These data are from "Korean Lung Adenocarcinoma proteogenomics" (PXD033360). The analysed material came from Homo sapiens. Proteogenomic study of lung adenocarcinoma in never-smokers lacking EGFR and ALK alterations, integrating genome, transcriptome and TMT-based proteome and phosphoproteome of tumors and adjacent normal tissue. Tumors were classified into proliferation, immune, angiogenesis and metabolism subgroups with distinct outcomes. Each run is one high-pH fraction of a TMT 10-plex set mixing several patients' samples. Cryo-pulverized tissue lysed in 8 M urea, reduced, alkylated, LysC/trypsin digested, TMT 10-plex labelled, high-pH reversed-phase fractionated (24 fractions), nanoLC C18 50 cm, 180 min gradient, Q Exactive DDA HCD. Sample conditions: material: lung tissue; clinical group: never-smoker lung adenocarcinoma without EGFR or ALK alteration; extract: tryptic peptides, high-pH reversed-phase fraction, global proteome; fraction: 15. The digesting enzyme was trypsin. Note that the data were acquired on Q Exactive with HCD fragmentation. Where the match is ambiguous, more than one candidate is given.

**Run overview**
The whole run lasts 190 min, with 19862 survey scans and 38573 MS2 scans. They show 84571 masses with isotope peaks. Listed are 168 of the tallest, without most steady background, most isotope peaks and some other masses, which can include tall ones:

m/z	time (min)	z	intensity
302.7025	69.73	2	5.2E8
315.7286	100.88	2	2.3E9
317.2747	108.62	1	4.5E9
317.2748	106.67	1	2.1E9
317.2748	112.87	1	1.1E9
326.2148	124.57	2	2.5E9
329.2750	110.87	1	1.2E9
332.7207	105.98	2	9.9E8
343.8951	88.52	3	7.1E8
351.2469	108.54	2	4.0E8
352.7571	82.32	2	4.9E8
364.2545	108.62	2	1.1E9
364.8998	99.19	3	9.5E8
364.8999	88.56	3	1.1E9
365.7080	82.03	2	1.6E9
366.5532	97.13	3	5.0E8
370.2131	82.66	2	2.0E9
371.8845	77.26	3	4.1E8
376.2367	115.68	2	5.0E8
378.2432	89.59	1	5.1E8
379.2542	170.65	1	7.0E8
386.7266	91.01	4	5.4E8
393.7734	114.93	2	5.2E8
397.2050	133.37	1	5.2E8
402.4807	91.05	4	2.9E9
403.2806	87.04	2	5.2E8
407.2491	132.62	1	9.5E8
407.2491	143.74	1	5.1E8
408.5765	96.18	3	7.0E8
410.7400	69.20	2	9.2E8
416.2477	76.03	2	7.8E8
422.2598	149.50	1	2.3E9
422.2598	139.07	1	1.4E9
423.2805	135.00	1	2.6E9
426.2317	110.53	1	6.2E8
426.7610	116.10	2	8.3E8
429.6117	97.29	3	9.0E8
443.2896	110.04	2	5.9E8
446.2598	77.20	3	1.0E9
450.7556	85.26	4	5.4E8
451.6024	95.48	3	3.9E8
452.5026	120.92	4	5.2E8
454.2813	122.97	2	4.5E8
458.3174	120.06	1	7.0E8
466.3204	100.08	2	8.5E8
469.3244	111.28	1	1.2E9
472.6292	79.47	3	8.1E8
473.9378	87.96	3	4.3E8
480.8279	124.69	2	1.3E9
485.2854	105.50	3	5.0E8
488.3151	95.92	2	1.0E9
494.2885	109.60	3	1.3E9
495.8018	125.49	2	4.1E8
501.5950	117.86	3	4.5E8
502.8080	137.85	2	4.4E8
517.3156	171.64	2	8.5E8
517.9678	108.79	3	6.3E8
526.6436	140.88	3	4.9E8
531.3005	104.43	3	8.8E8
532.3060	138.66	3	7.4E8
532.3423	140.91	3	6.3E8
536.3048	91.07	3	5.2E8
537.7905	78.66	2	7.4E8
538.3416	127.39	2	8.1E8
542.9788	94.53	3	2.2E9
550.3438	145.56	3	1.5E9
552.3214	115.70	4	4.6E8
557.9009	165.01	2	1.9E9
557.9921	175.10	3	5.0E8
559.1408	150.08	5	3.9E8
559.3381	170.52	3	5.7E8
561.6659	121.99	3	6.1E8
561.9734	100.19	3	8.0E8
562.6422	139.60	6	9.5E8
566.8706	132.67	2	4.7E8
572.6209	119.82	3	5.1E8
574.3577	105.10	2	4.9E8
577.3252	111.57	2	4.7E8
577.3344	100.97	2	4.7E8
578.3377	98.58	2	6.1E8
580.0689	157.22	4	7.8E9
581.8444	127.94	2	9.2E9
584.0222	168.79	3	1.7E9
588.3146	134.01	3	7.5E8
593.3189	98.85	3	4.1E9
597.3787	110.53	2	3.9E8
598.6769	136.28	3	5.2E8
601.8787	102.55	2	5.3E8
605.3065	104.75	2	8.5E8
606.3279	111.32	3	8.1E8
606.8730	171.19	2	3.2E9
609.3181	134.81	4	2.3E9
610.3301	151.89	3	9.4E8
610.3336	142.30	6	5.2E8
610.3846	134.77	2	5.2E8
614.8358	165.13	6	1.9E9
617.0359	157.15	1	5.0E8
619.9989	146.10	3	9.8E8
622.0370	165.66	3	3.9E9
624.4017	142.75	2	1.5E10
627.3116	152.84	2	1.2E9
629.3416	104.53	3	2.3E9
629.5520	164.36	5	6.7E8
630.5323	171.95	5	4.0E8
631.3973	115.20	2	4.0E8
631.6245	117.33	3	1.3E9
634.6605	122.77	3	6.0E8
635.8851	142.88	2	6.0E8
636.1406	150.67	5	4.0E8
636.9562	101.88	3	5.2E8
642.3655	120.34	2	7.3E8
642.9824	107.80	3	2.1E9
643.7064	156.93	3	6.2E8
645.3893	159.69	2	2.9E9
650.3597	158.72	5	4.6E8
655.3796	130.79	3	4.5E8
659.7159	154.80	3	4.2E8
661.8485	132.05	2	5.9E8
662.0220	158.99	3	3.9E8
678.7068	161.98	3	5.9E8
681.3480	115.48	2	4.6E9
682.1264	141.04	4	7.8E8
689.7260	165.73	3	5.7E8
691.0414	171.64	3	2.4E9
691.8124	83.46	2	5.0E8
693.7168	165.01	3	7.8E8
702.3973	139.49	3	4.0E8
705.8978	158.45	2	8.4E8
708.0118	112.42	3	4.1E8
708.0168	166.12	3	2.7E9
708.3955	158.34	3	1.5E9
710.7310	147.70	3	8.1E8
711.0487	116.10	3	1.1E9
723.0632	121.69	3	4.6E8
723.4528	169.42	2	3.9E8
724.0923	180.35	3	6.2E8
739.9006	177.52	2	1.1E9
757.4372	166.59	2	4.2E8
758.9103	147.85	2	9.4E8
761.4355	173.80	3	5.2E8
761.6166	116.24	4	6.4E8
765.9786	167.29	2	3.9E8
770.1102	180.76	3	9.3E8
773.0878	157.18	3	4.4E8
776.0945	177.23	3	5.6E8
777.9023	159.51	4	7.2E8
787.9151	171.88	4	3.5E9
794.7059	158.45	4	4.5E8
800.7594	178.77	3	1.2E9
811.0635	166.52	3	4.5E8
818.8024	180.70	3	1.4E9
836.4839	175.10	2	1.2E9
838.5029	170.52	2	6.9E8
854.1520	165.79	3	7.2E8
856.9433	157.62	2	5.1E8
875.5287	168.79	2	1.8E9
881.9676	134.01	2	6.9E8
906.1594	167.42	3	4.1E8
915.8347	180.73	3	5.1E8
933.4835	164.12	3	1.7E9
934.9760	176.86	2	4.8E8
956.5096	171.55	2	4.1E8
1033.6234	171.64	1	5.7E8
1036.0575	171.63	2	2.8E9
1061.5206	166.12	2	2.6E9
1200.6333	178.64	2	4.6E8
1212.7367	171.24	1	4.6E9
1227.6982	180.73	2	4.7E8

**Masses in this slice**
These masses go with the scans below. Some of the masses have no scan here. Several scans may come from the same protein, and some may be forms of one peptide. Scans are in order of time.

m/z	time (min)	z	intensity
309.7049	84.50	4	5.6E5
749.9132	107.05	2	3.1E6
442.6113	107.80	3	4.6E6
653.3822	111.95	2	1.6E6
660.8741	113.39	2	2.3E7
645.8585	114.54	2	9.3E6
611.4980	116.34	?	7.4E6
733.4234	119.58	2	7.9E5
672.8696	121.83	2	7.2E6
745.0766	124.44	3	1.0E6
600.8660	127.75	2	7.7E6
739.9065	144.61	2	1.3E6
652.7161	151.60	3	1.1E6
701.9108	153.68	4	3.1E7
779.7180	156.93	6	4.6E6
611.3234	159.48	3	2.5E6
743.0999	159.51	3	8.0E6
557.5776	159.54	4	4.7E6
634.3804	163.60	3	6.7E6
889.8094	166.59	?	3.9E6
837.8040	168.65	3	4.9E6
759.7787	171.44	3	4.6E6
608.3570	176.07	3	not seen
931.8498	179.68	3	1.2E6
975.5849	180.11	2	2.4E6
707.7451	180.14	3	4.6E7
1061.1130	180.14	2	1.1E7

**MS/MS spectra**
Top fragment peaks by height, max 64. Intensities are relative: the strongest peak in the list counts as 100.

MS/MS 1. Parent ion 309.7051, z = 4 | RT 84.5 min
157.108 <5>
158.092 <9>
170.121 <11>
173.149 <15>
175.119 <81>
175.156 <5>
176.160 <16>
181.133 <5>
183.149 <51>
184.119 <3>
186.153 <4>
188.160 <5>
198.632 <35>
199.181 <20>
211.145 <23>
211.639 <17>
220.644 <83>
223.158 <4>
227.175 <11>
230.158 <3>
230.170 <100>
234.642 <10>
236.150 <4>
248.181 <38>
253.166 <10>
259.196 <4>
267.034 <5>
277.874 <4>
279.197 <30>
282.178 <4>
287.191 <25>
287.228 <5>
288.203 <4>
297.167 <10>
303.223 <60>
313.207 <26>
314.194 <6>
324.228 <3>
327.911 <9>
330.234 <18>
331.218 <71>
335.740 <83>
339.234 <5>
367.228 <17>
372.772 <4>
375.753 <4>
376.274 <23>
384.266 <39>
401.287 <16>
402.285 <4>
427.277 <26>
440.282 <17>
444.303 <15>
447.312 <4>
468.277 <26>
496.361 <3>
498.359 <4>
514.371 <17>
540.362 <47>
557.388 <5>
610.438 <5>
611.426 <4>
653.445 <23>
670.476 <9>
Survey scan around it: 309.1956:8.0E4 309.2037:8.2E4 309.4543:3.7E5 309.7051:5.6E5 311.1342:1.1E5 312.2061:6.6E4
Marked peaks:
157.11: y1-H2O
158.09: y1-NH3
175.12: y1
183.15: int PL-CO
199.18: int LL-CO
211.15: int PL
227.18: int LL
230.17: tag ion
234.64: b2^2+
279.20: y4^2+
303.22: a1
313.21: y2-H2O
314.19: y2-NH3
324.23: int PLL
331.22: b1
335.74: y5^2+
375.75: y6-NH3^2+
384.27: y6^2+
427.28: y3-NH3
440.28: a2
444.30: y3
468.28: b2
496.36: int LLLR
540.36: y4-NH3
557.39: y4
653.45: y5-NH3
670.48: y5
Top candidate: (tmt)-THPLLLRR with an M+1 precursor
P(correct): 0.90
Other contenders: (tmt)-THPLLIRR with an M+1 precursor - 0.10

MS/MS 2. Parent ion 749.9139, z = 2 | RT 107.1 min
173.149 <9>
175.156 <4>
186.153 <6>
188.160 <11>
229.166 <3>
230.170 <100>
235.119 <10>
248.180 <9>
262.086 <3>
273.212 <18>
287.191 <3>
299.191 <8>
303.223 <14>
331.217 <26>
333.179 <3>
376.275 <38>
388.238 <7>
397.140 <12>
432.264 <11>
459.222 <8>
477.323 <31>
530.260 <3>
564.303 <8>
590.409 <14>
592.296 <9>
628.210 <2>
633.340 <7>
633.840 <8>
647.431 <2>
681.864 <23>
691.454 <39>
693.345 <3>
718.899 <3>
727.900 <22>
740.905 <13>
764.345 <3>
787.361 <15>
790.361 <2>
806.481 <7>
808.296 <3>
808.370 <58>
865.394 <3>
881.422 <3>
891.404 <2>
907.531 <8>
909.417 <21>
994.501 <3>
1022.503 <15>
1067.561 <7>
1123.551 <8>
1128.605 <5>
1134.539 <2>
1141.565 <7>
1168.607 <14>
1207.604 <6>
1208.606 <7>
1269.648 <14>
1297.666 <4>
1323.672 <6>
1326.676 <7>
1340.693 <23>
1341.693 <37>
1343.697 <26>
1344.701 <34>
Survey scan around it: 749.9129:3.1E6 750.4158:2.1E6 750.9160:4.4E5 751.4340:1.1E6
Marked peaks:
230.17: tag ion
262.09: int TC(cam)
303.22: a1
331.22: b1
376.28: y1
432.26: b2
477.32: y2
564.30: a3
590.41: y3
592.30: b3
691.45: y4
693.35: b4
740.91: precursor-H2O^2+
790.36: b5-H2O
806.48: y5
808.37: b5
881.42: a6
891.40: b6-H2O
907.53: y6
909.42: b6
994.50: a7
1022.50: b7
1067.56: y7
1123.55: b8
1168.61: y8
Top candidate: (tmt)-TTC(cam)TDTLTK(tmt)
P(correct): 0.99

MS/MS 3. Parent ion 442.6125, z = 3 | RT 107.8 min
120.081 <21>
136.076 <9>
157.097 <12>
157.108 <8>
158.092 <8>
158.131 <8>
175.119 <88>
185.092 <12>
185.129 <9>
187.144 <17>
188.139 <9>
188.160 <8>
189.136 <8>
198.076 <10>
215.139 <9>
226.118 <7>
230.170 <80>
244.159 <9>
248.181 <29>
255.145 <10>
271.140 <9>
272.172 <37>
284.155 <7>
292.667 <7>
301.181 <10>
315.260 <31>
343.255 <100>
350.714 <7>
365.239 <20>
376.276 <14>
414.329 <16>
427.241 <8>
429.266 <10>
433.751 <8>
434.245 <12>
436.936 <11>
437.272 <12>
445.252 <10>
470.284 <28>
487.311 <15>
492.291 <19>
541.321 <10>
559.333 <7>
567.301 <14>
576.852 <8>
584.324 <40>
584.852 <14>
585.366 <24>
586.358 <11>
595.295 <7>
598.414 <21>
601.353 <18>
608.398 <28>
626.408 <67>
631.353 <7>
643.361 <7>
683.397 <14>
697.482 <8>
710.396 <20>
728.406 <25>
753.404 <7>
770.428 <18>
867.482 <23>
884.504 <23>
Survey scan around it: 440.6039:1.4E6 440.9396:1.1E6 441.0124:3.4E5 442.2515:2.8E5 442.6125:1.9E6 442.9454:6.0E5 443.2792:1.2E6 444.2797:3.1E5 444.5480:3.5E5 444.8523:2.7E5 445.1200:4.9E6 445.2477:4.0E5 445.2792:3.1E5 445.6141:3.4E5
Marked peaks:
157.10: int GV
157.11: y1-H2O
158.09: y1-NH3
175.12: y1
185.09: int PS
230.17: tag ion
244.16: y4^2+
271.14: int VNG
292.67: y5-NH3^2+
301.18: y5^2+
315.26: a1
343.26: b1
350.71: y6^2+
414.33: a2
427.24: int NGVR
433.75: y8-H2O^2+
434.25: y8-NH3^2+
436.94: precursor-NH3^3+
437.27: precursor-NH3^3+ 13C
470.28: y4-NH3
487.31: y4
492.29: y9^2+
584.32: y5-NH3
598.41: a4
601.35: y5
608.40: b4-H2O
626.41: b4
683.40: y6-NH3
770.43: y7-NH3
867.48: y8-NH3
884.50: y8
Top candidate: (tmt)-LVPSVNGVRR
P(correct): 0.99

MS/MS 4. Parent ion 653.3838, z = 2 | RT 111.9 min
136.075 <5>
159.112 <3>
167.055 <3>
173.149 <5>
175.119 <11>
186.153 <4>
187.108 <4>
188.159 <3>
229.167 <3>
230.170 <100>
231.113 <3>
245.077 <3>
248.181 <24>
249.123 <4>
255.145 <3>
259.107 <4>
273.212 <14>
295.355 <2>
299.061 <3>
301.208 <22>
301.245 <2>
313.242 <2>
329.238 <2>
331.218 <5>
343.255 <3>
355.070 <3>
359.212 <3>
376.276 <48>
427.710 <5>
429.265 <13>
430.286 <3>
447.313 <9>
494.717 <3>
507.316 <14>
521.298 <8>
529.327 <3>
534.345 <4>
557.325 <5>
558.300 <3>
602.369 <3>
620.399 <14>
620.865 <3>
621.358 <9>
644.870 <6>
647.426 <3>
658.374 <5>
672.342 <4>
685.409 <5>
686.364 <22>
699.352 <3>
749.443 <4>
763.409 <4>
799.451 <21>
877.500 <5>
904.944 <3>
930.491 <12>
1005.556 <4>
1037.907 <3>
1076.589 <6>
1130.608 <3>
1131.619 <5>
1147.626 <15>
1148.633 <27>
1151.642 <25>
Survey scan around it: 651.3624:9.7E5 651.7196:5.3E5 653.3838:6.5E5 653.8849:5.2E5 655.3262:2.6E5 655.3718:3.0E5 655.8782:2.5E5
Marked peaks:
230.17: tag ion
273.21: a1
301.21: b1
376.28: y1
429.27: b2
507.32: y2
529.33: a3
557.33: b3
620.40: y3
644.87: precursor-NH3^2+
658.37: a4
686.36: b4
749.44: y4
799.45: b5
877.50: y5
930.49: b6
1005.56: y6
Top candidate: (tmt)-AQQELMK(tmt)
P(correct): 0.99

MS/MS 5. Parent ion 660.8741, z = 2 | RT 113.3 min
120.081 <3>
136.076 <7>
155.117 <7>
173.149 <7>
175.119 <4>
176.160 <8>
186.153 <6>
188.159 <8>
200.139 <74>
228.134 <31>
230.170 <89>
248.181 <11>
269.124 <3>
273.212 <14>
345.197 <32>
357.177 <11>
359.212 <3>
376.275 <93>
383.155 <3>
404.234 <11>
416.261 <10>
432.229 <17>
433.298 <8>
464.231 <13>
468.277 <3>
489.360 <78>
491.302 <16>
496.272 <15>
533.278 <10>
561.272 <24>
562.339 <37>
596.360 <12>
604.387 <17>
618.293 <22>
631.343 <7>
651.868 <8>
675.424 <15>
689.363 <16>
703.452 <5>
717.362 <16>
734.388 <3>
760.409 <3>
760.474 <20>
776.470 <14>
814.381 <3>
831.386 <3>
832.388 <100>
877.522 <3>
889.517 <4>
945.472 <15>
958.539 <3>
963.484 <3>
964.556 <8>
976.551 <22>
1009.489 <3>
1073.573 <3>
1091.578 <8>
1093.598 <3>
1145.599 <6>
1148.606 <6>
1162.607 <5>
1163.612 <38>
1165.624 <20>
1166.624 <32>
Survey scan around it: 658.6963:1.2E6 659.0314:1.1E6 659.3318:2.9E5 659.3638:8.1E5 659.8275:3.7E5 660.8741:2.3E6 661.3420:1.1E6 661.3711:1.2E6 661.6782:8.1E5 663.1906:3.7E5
Marked peaks:
230.17: tag ion
345.20: b1
376.28: y1
404.23: a2
432.23: b2
489.36: y2
533.28: a3
561.27: b3
604.39: y3
618.29: b4
651.87: precursor-H2O^2+
689.36: a5
703.45: y4
717.36: b5
760.47: y5
814.38: b6-H2O
832.39: b6
889.52: y6
945.47: b7
958.54: y7-H2O
976.55: y7
Top candidate: (tmt)-DSEGVDIK(tmt)
P(correct): 0.99

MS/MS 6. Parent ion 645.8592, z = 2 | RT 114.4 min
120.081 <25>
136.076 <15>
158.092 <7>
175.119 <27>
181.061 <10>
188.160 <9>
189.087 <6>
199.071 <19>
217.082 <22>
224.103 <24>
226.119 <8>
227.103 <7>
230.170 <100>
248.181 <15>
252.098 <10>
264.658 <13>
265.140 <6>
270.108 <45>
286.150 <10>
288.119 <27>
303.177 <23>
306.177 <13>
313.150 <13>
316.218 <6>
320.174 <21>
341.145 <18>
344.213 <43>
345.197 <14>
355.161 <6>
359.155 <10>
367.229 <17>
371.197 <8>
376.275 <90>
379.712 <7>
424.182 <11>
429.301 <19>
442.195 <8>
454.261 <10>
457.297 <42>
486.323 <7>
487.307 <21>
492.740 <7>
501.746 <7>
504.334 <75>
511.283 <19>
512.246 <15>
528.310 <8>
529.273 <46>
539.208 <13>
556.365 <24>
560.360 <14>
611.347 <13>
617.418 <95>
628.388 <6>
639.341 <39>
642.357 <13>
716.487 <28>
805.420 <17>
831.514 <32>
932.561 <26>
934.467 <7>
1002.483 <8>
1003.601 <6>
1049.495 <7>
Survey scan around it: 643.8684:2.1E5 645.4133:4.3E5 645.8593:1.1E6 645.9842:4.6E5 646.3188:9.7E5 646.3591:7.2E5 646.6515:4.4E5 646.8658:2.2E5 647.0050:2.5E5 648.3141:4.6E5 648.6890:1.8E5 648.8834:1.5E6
Marked peaks:
189.09: a2
199.07: b2-H2O
217.08: b2
230.17: tag ion
270.11: b3-H2O
288.12: b3
341.15: b4-H2O
359.16: b4
376.28: y1
442.20: b5-H2O
486.32: y2-H2O
487.31: y2-NH3
504.33: y2
617.42: y3
716.49: y4
831.51: y5
932.56: y6
1003.60: y7
Top candidate: ESAATDVLQK(tmt)
P(correct): 0.99

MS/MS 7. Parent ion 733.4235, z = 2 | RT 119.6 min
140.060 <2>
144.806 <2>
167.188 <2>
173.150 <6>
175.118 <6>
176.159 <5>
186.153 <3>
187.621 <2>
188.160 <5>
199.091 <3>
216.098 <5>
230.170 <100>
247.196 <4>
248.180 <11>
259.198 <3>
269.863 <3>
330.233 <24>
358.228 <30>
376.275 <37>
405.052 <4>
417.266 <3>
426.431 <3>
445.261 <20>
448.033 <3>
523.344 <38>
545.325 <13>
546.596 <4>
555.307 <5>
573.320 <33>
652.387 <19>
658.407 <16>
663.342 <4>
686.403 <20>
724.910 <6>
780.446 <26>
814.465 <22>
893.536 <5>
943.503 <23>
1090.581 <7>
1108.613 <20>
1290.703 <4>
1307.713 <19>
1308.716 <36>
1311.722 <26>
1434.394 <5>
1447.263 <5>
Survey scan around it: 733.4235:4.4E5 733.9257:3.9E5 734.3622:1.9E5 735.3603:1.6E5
Marked peaks:
216.10: int SQ
230.17: tag ion
330.23: a1
358.23: b1
376.28: y1
417.27: a2
445.26: b2
523.34: y2
545.33: a3
555.31: b3-H2O
573.32: b3
652.39: y3
658.41: a4
686.40: b4
724.91: precursor-NH3^2+
780.45: y4
814.47: b5
893.54: y5
943.50: b6
1090.58: b7
1108.61: y7
Top candidate: (tmt)-QSQIQEFK(tmt)
P(correct): 0.99

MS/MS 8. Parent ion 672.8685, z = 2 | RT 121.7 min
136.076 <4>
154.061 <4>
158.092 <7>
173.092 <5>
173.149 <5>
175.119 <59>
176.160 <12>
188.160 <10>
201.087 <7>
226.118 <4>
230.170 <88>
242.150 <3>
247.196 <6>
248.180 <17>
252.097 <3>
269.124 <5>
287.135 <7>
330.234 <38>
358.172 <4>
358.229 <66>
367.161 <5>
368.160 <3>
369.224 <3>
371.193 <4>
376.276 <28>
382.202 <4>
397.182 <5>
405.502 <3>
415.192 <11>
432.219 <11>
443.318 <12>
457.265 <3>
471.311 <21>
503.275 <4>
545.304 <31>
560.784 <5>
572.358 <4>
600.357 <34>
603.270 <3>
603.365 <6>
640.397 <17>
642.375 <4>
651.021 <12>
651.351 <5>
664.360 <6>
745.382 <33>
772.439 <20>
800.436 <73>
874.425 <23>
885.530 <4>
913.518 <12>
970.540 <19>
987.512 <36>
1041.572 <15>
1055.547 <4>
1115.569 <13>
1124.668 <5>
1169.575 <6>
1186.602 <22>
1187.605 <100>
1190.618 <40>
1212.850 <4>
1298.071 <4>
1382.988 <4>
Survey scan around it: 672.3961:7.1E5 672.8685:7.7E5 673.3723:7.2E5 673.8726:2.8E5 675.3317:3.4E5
Marked peaks:
158.09: y1-NH3
173.09: int EA-CO
175.12: y1
201.09: int EA
230.17: tag ion
242.15: int LGA
287.14: y2-NH3
330.23: a1
358.17: y3-NH3
358.23: b1
371.19: int AELG
415.19: y4-NH3
432.22: y4
443.32: a2
471.31: b2
545.30: y5
572.36: a3
600.36: b3
664.36: precursor-NH3^2+
745.38: y7
772.44: a5
800.44: b5
874.43: y8
885.53: a6
913.52: b6
970.54: b7
987.51: y9
1041.57: b8
Top candidate: (tmt)-QLEAELGAER
P(correct): 0.99

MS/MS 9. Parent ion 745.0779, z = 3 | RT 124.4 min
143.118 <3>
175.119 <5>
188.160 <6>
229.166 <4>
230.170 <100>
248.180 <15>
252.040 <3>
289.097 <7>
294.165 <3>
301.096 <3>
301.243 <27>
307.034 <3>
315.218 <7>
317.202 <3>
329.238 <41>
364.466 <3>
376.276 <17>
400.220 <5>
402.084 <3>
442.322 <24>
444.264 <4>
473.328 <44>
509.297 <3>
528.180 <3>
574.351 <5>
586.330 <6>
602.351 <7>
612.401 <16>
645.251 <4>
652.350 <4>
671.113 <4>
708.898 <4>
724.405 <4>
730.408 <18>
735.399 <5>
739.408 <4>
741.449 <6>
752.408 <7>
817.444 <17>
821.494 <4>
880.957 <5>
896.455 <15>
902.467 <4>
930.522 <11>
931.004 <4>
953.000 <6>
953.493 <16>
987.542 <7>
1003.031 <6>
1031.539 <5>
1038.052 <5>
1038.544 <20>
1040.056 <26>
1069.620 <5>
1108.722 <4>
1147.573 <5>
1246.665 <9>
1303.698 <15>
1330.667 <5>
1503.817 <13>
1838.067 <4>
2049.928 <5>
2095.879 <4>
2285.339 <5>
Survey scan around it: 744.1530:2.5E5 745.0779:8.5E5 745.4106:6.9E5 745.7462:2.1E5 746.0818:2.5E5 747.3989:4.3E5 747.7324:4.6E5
Marked peaks:
230.17: tag ion
289.10: int C(cam)Q
301.24: a1
315.22: y3^2+
329.24: b1
376.28: y1
442.32: b2
473.33: y2
574.35: a3
602.35: b3
612.40: y3-NH3
652.35: y10^2+
708.90: y11^2+
730.41: b4
739.41: precursor-NH3^3+
741.45: y4-NH3
752.41: y12^2+
817.44: b5
880.96: b14^2+
896.46: y14^2+
930.52: b6
953.00: y15^2+
987.54: b7
1069.62: y8-NH3
1147.57: b8
1246.67: y9
1303.70: y10
1503.82: y12
Top candidate: (tmt)-VLC(cam)QSLGC(cam)GTAVERPK(tmt)
P(correct): 0.99

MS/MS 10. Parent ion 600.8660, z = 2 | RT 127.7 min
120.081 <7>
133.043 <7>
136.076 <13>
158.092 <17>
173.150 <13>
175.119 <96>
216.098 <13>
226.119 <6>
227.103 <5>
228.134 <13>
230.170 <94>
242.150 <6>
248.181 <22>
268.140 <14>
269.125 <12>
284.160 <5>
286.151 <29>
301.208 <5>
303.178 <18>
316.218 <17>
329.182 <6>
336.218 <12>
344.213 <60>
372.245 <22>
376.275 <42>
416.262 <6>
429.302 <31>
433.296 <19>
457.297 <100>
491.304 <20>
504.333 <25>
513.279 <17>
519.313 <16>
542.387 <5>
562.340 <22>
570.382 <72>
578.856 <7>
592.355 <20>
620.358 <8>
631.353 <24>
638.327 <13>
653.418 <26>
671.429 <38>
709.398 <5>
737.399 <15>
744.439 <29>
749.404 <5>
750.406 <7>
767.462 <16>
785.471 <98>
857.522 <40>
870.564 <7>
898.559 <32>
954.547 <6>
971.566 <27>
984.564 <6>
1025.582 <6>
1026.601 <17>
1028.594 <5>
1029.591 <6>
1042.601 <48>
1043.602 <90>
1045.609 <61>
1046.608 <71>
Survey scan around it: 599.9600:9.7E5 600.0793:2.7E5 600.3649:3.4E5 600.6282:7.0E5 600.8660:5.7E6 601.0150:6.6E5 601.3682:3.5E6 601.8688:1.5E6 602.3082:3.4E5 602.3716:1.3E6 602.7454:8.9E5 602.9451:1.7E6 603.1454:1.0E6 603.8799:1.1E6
Marked peaks:
158.09: y1-NH3
175.12: y1
216.10: int TN
228.13: int NL
230.17: tag ion
242.15: int LQ
286.15: y2-NH3
303.18: y2
316.22: a1
329.18: int ITN
344.21: b1
416.26: y3
429.30: a2
457.30: b2
513.28: y4-NH3
542.39: a3
570.38: b3
592.36: precursor-NH3^2+
631.35: y5
653.42: b4-H2O
671.43: b4
744.44: y6
767.46: b5-H2O
785.47: b5
857.52: y7
870.56: a6
898.56: b6
Top candidate: (tmt)-NLITNLQR
P(correct): 0.99

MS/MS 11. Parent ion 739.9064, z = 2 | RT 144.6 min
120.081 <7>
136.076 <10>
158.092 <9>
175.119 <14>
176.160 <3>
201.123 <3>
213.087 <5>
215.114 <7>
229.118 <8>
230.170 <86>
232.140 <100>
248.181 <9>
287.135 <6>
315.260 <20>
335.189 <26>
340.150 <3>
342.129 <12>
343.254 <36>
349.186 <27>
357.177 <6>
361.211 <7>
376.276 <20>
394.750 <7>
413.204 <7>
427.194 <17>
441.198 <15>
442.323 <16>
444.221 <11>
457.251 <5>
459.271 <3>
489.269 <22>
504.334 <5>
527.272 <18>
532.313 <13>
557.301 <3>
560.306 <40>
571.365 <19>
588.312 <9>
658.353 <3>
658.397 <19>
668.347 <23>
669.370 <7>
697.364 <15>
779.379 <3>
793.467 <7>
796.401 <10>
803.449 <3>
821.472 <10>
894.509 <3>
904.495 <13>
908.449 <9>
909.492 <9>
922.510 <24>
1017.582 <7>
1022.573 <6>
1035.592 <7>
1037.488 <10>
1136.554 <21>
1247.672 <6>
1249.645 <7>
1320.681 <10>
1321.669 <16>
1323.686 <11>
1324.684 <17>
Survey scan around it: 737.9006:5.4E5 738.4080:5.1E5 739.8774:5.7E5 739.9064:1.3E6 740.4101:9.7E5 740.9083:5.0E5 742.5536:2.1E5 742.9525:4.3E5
Marked peaks:
136.08: Imm-Y
158.09: y1-NH3
175.12: y1
201.12: int VE-CO
213.09: int PD
215.11: y2-NH3
229.12: int VE
230.17: tag ion
232.14: y2
315.26: a1
343.25: b1
427.19: y4-NH3
442.32: b2
444.22: y4
557.30: y5
571.37: b3
658.35: y6
658.40: b4
803.45: b5-H2O
894.51: a6
904.50: b6-H2O
908.45: y8
922.51: b6
1017.58: b7-H2O
1035.59: b7
1037.49: y9
1136.55: y10
1247.67: b9
Top candidate: (tmt)-LVESYTLPDGR
P(correct): 0.99

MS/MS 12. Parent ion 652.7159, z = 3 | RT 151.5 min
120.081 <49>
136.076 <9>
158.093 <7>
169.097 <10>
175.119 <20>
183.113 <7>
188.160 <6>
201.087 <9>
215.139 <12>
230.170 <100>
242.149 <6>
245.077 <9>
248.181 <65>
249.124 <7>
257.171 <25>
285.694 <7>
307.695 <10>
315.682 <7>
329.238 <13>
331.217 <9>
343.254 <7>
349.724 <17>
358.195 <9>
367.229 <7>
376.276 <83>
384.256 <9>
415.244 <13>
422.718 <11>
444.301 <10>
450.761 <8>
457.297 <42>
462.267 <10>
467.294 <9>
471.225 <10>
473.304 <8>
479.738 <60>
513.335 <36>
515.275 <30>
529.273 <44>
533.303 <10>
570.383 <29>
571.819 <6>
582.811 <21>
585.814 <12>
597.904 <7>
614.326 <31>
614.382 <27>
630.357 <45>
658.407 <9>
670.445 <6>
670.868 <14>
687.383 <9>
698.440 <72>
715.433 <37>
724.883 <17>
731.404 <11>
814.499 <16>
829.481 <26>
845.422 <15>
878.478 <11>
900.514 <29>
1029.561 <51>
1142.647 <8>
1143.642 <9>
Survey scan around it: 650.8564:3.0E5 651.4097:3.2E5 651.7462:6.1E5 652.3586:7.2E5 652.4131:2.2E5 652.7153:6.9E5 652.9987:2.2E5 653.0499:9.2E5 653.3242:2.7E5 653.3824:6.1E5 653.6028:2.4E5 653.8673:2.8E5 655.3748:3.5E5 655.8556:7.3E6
Marked peaks:
230.17: tag ion
257.17: y2^2+
307.70: y3^2+
329.24: b1
376.28: y1
457.30: b2
513.34: y2
570.38: b3
614.38: y3
670.45: a4
698.44: b4
715.43: y4
814.50: y5
829.48: b5
900.51: b6
1029.56: b7
1142.65: b8
1143.64: b8 13C
Top candidate: (tmt)-VQLQMAELVTTHK(tmt)
P(correct): 0.99

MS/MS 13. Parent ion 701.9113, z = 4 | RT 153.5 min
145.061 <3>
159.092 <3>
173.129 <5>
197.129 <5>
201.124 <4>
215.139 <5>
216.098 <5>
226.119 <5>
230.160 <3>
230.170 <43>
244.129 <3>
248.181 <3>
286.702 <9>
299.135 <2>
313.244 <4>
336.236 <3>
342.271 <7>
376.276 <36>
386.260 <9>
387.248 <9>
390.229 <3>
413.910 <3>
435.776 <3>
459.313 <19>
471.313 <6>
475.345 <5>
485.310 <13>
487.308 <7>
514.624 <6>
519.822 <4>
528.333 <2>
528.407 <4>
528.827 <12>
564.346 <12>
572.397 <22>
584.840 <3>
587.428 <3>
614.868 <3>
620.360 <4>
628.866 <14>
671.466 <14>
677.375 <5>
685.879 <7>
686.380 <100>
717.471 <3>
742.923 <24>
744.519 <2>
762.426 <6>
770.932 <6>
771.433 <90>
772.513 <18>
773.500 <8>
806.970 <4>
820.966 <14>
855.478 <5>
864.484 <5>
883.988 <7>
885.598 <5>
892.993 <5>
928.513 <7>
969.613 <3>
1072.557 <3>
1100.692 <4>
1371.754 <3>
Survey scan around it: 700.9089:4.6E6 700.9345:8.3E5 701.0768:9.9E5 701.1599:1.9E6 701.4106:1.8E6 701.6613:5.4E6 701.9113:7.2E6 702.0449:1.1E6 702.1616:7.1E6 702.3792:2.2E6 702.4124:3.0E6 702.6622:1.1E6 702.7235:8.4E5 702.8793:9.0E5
Marked peaks:
145.06: int SG
173.13: int TV-CO
197.13: int PV
201.12: int TV
215.14: int LT
216.10: int SGA
226.12: int GVS-H2O
230.17: tag ion
244.13: int GVS
376.28: y1
387.25: b3^2+
435.78: b4^2+
459.31: y2-CH4SO
485.31: b5^2+
519.82: b6-H2O^2+
528.83: b6^2+
564.35: b7^2+
572.40: y3-CH4SO
587.43: b1
628.87: b8^2+
671.47: y4-CH4SO
677.38: b9-H2O^2+
686.38: b9^2+
742.92: b10^2+
762.43: b11-H2O^2+
771.43: b11^2+
772.51: y5-CH4SO
773.50: b3
820.97: b12^2+
855.48: b13-H2O^2+
864.48: b13^2+
883.99: b14-H2O^2+
885.60: y6-CH4SO
892.99: b14^2+
928.51: b15^2+
969.61: b5
1100.69: y9-CH4SO
1371.75: b9
Top candidate: (tmt)-K(tmt)GEPVSAEDLGVSGALTVLM(ox)K(tmt)
P(correct): 0.90

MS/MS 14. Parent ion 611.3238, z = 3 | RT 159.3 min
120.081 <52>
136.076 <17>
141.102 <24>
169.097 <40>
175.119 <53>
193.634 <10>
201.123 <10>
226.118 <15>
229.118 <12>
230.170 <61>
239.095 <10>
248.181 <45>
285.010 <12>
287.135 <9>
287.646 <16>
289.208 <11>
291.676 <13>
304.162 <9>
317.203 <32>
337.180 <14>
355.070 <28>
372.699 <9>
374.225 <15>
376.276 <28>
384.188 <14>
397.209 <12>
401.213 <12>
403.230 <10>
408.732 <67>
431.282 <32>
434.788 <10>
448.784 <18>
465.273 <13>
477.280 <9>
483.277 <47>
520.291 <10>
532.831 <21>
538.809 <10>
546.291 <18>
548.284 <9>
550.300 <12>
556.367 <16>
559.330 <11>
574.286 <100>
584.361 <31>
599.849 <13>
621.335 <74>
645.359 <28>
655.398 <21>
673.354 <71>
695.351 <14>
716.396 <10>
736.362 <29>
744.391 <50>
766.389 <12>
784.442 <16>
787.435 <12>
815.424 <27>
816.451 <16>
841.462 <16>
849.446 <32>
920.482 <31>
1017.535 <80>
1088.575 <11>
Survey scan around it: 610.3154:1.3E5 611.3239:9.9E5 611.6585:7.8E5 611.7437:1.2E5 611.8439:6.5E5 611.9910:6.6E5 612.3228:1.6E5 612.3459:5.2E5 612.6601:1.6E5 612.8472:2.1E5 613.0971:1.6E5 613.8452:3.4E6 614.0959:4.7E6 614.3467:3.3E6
Marked peaks:
120.08: Imm-F
141.10: int AP-CO
169.10: int AP
175.12: y1
201.12: int LD-CO
229.12: int LD
230.17: tag ion
287.14: y2-NH3
289.21: a1
304.16: y2
317.20: b1
397.21: int PALD
403.23: y3
546.29: a3
550.30: y4
574.29: b3
621.34: y5
645.36: a4
673.35: b4
716.40: a5
736.36: y6
744.39: b5
787.44: a6
815.42: b6
849.45: y7
920.48: y8
1017.54: y9
1088.58: y10
Top candidate: (tmt)-SPC(cam)VAAPALDAFVER
P(correct): 0.99

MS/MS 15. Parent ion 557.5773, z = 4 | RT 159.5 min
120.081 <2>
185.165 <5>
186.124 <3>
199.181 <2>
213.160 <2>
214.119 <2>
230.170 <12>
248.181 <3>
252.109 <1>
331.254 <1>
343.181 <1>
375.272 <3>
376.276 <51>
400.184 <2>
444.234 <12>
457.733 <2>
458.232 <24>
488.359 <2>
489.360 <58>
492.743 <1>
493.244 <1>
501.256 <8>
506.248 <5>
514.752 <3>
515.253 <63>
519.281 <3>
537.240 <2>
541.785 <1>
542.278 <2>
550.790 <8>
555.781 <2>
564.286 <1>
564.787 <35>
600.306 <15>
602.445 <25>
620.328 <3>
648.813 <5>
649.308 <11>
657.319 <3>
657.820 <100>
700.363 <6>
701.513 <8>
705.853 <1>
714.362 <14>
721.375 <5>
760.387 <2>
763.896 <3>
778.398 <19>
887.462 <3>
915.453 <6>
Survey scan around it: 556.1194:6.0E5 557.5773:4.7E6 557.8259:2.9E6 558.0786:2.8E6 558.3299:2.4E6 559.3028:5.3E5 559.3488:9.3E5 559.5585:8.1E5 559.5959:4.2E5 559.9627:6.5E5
Marked peaks:
185.17: int LV-CO
186.12: int NV-CO
213.16: int LV
214.12: int NV
230.17: tag ion
252.11: int HN
376.28: y1
400.18: int NVAD
458.23: b7^2+
489.36: y2
506.25: b8-H2O^2+
515.25: b8^2+
519.28: b3
555.78: b9-H2O^2+
564.79: b9^2+
600.31: b10^2+
602.45: y3
620.33: b4
648.81: b11-H2O^2+
649.31: b11-NH3^2+
657.82: b11^2+
701.51: y4
705.85: b12-NH3^2+
714.36: b12^2+
721.38: b5
760.39: b6-H2O
763.90: b13^2+
778.40: b6
887.46: a7
915.45: b7
Top candidate: (tmt)-GTMTTGHNVADLVVILK(tmt)
P(correct): 0.99

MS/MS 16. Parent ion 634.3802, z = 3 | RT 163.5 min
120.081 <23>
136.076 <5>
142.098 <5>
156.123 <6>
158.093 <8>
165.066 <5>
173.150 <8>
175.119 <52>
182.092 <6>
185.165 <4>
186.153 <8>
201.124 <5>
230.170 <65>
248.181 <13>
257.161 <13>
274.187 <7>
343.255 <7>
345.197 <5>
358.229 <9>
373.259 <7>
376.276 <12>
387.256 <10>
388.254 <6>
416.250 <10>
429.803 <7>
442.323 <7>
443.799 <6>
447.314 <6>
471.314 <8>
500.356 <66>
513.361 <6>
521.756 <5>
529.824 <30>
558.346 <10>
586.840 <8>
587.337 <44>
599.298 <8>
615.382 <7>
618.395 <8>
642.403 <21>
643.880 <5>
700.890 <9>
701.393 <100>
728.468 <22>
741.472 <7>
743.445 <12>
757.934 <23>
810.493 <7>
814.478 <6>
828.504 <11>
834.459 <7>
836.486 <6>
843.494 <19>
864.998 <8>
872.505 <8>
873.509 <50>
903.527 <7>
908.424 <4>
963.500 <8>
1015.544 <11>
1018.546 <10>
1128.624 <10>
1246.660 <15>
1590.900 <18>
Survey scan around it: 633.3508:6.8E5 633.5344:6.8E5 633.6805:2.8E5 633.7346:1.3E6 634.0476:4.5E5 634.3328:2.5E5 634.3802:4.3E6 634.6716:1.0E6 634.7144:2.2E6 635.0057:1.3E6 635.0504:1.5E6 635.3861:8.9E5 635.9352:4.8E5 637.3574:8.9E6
Marked peaks:
158.09: y1-NH3
175.12: y1
230.17: tag ion
257.16: y2-NH3
274.19: y2
387.26: b2^2+
388.25: a1
416.25: b1
443.80: b3^2+
500.36: y4
529.82: b5^2+
587.34: b6^2+
615.38: y5
643.88: b7^2+
701.39: b8^2+
728.47: y6
743.45: y11^2+
757.93: b9^2+
814.48: b10^2+
843.49: y7
1015.54: y9
1128.62: y10
Top candidate: (tmt)-WK(tmt)LGDDIDLIVR
P(correct): 0.99

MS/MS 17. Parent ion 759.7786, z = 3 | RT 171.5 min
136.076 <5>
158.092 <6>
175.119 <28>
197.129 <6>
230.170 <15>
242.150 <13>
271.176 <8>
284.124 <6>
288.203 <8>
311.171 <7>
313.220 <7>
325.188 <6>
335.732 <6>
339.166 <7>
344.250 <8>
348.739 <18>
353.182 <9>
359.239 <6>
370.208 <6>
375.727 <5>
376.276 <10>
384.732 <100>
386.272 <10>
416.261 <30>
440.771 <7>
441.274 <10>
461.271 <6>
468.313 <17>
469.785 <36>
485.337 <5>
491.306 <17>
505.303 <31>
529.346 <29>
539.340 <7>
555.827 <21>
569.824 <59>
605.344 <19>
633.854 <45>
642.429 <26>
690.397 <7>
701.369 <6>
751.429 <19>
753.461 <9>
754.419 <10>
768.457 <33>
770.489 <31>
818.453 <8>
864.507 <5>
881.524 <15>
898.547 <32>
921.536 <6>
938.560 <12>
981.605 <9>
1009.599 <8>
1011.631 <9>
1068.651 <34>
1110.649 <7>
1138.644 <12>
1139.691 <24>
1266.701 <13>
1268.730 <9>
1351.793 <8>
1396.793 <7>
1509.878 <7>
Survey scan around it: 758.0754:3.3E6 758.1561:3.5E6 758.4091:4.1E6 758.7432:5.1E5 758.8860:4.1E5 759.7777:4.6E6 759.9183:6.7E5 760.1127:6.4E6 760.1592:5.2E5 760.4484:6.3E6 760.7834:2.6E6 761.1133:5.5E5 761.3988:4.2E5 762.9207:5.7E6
Marked peaks:
158.09: y1-NH3
175.12: y1
197.13: int VP
230.17: tag ion
242.15: int LQ
271.18: y2-NH3
284.12: int PAD
288.20: y2
359.24: y3
370.21: int LQQ
375.73: b5-H2O^2+
384.73: b5^2+
386.27: b1
416.26: y4
441.27: b6^2+
461.27: b7-NH3^2+
468.31: b2-NH3
469.79: b7^2+
485.34: b2
505.30: b8^2+
529.35: y5
569.82: b9^2+
605.34: b10^2+
633.85: b11^2+
642.43: y6
690.40: b12^2+
751.43: b5-NH3
753.46: y7-NH3
754.42: b13^2+
768.46: b5
770.49: y7
818.45: b14^2+
864.51: b6-NH3
898.55: y8
921.54: b7-NH3
938.56: b7
981.61: a8
1009.60: b8
1011.63: y9
1068.65: y10
1110.65: a9
1138.64: b9
1139.69: y11
1266.70: b11
1268.73: y12
1396.79: y14
1509.88: y15
Top candidate: (tmt)-RVPADLGAEAGLQQLLGALR
P(correct): 0.99

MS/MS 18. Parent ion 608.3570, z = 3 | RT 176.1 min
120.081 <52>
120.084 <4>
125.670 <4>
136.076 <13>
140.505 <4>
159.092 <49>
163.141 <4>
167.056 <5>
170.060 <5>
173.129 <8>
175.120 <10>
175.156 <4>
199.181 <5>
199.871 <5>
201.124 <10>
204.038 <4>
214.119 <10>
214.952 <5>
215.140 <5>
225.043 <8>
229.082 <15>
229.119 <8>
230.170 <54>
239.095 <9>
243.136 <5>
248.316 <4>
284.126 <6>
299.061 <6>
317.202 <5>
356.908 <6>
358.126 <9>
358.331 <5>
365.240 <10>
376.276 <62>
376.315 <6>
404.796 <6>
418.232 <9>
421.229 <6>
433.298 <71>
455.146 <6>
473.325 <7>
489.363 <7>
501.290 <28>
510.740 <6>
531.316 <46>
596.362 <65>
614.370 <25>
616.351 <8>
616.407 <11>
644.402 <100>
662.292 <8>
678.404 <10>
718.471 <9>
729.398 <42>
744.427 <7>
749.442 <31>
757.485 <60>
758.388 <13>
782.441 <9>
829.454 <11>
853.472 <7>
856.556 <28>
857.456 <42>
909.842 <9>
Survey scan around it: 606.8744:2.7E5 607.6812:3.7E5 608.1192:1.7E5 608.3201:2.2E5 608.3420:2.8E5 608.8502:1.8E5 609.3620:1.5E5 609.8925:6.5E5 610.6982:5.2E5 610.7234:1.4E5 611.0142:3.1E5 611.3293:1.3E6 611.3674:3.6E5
Marked peaks:
136.08: Imm-Y
159.09: Imm-W
214.12: int VN
230.17: tag ion
376.28: y1
418.23: b2
433.30: y2
531.32: b3
596.36: y3
616.41: a4
644.40: b4
757.49: b5
782.44: y4
853.47: y5
856.56: b6
Top candidate: (tmt)-MGLIIVNAWYGK(tmt)
P(correct): 0.99

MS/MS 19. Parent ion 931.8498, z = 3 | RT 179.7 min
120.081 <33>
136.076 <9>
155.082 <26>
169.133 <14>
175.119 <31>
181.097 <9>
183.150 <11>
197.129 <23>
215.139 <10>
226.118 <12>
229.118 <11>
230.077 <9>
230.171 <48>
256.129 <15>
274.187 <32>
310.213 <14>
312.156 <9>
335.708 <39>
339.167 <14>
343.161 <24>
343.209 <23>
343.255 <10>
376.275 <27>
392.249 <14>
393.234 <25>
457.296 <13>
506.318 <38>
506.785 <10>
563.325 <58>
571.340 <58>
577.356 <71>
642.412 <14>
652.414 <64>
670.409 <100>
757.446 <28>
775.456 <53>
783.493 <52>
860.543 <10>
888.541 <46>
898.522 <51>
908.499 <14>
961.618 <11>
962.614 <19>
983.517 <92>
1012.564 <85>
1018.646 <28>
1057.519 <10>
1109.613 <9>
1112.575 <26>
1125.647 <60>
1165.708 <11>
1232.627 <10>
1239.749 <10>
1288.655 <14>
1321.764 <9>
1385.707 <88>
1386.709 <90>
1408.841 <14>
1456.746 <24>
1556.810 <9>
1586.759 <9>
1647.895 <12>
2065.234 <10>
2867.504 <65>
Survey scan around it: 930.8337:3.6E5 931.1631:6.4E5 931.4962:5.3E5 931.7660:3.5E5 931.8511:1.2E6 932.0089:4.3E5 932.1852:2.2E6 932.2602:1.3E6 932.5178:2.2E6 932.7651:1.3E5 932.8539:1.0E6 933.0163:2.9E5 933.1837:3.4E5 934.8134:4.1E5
Marked peaks:
120.08: Imm-F
155.08: int PG
175.12: y1
226.12: int APG
229.12: int ID
230.08: int DN
230.17: tag ion
256.13: int PGT
274.19: y2
339.17: int E(-h2o)VQ
343.16: int IDN
343.26: b1
457.30: b2
571.34: b3
642.41: a4
670.41: b4
783.49: b5
898.52: b6
983.52: y8
1012.56: b7
1112.58: y9-H2O
1125.65: b8
1288.66: y11
1385.71: y12
1386.71: y12 13C
1408.84: b11
1456.75: y13
Top candidate: (tmt)-INNVIDNLIVAPGTFE(-h2o)VQIEEVR
P(correct): 0.30
Other contenders: (tmt)-INNVIDNLIVAPGTFEVQIE(-h2o)EVR - 0.30; (tmt)-INNVIDNLIVAPGTFEVQIEE(-h2o)VR - 0.30

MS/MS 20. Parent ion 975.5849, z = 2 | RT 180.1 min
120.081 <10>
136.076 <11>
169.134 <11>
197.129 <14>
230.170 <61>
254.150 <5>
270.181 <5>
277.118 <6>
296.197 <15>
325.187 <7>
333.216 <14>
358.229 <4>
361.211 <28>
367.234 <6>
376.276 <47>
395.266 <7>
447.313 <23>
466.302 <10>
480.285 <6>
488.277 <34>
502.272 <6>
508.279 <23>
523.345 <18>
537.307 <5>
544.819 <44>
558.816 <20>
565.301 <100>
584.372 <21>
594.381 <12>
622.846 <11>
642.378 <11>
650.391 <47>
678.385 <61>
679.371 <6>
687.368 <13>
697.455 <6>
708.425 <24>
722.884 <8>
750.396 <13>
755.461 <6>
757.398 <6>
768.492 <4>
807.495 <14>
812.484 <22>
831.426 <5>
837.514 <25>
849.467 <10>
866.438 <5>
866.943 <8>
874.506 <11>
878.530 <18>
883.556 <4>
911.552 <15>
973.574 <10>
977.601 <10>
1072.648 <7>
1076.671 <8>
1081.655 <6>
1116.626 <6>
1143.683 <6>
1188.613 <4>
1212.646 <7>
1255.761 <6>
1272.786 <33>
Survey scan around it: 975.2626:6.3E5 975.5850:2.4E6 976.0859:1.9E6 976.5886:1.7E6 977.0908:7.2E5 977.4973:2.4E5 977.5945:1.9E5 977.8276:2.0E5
Marked peaks:
120.08: Imm-F
169.13: int PV-CO
197.13: int PV
230.17: tag ion
270.18: int VVA
296.20: int PVV
333.22: a1
361.21: b1
367.23: int GIPV
376.28: y1
395.27: int PVVV
466.30: int PVVVA
480.29: a2
508.28: b2
523.35: y2
537.31: a3
565.30: b3
594.38: y3
650.39: a4
678.39: b4
708.43: y4
807.50: y5
874.51: b6
878.53: y6
973.57: b7
977.60: y7
1072.65: b8
1076.67: y8
1143.68: b9
1255.76: y10-NH3
1272.79: y10
Top candidate: (tmt)-MFGIPVVVAVNAFK(tmt)
P(correct): 0.99

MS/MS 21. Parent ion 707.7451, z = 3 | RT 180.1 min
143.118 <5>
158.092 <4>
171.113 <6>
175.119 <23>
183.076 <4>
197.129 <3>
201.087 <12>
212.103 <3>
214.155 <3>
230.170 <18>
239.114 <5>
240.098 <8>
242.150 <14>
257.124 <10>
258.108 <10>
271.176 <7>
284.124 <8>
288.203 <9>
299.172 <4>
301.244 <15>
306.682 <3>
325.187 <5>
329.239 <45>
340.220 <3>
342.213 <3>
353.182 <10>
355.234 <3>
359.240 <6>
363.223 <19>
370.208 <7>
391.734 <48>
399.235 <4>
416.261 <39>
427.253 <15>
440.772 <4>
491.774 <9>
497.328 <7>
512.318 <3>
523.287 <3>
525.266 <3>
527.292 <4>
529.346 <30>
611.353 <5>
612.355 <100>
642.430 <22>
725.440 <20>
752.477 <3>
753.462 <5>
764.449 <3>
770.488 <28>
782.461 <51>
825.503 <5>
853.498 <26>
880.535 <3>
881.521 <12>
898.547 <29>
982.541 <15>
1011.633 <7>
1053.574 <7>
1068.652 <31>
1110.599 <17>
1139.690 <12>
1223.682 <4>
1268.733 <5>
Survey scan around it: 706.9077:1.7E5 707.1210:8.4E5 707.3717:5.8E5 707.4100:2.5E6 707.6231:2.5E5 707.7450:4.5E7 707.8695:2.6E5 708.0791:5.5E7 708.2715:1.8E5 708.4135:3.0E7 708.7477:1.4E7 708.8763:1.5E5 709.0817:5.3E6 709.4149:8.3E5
Relative to scan 17, this peptide measures about 156.10 Da lighter. Recurring here: scan 17's y5, y6, y7, y8, y9, y10, y11 and y12. Moved by the same mass: scan 17's b2 to 329.24 (b1 here), b5 to 612.36 (b4 here), b7 to 782.46 (b6 here), b8 to 853.50 (b7 here), b9 to 982.54 (b8 here).
Marked peaks:
143.12: int LG-CO
158.09: y1-NH3
171.11: int LG
175.12: y1
183.08: int AE-H2O
201.09: int AE
214.16: int LQ-CO
230.17: tag ion
240.10: int GAE-H2O
242.15: int LQ
257.12: int QQ
258.11: int GAE
271.18: y2-NH3
284.12: int PAD
288.20: y2
299.17: int GLQ
301.24: a1
329.24: b1
342.21: y3-NH3
355.23: int QLL
359.24: y3
370.21: int LQQ
399.24: y4-NH3
416.26: y4
497.33: b3
512.32: y5-NH3
525.27: int PADLGA
529.35: y5
612.36: b4
642.43: y6
725.44: b5
753.46: y7-NH3
764.45: b6-H2O
770.49: y7
782.46: b6
825.50: a7
853.50: b7
881.52: y8-NH3
898.55: y8
982.54: b8
1011.63: y9
1053.57: b9
1068.65: y10
1110.60: b10
1139.69: y11
1223.68: b11
1268.73: y12
Top candidate: (tmt)-VPADLGAEAGLQQLLGALR
P(correct): 0.99

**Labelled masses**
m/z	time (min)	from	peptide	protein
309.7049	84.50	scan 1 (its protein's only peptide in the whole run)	(tmt)-THPLLLRR with an M+1 precursor	DMXL1 (or a close relative) (rests on one peptide)
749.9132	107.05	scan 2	(tmt)-TTC(cam)TDTLTK(tmt)	COLEC12
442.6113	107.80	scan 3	(tmt)-LVPSVNGVRR	MTHFD1
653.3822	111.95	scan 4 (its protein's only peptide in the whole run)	(tmt)-AQQELMK(tmt)	ARHGAP25 (rests on one peptide)
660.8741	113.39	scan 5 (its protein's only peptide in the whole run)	(tmt)-DSEGVDIK(tmt)	EPB41L2 (rests on one peptide)
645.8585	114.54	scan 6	ESAATDVLQK(tmt)	DNAJC11
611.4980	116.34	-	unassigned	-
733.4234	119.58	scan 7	(tmt)-QSQIQEFK(tmt)	MYL9 (or a close relative)
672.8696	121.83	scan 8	(tmt)-QLEAELGAER	SPR
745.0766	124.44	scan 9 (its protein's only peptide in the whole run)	(tmt)-VLC(cam)QSLGC(cam)GTAVERPK(tmt)	CD6 (rests on one peptide)
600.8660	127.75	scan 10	(tmt)-NLITNLQR	COLEC12
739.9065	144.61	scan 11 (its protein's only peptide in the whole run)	(tmt)-LVESYTLPDGR	ACTR2 (rests on one peptide)
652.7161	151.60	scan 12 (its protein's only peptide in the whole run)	(tmt)-VQLQMAELVTTHK(tmt)	RABEP2 (rests on one peptide)
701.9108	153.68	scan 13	(tmt)-K(tmt)GEPVSAEDLGVSGALTVLM(ox)K(tmt)	MTHFD1
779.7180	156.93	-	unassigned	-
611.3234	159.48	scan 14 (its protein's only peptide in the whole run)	(tmt)-SPC(cam)VAAPALDAFVER	KCNK6 (rests on one peptide)
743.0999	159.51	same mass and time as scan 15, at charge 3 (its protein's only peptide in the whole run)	(tmt)-GTMTTGHNVADLVVILK(tmt)	ILF2 (rests on one peptide)
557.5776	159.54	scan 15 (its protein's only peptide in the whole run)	(tmt)-GTMTTGHNVADLVVILK(tmt)	ILF2 (rests on one peptide)
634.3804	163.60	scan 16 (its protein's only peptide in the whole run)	(tmt)-WK(tmt)LGDDIDLIVR	EIF3D (rests on one peptide)
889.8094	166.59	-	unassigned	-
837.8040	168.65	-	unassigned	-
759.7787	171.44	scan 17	(tmt)-RVPADLGAEAGLQQLLGALR	SPR
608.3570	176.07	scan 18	(tmt)-MGLIIVNAWYGK(tmt)	DNAJC11
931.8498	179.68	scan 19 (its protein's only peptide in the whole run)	(tmt)-INNVIDNLIVAPGTFE(-h2o)VQIEEVR (site uncertain)	ILF2 (rests on one peptide)
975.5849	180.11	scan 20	(tmt)-MFGIPVVVAVNAFK(tmt)	MTHFD1
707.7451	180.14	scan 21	(tmt)-VPADLGAEAGLQQLLGALR	SPR
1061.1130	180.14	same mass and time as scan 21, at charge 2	(tmt)-VPADLGAEAGLQQLLGALR	SPR

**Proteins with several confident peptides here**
- Scans 2 and 10: 2 peptides of Collectin-12 (COLEC12, Q5KU26). These scans cover residues 218-225 and 369-377 of its 742 residues.
- Scans 3, 13 and 20: 3 peptides of C-1-tetrahydrofolate synthase, cytoplasmic (MTHFD1, P11586). These scans cover residues 479-488, 596-616 and 747-760 of its 935 residues.
- Scans 6 and 18: 2 peptides of DnaJ homolog subfamily C member 11 (DNAJC11, Q9NVH1). These scans cover residues 425-434 and 460-471 of its 559 residues.
- Scans 8, 17 and 21: 3 peptides of Sepiapterin reductase (SPR, P35270). These scans cover residues 49-58 and 65-84 of its 261 residues.
- Scans 15 and 19: 2 peptides of Interleukin enhancer-binding factor 2 (ILF2, Q12905). These scans cover residues 81-103 and 111-127 of its 390 residues.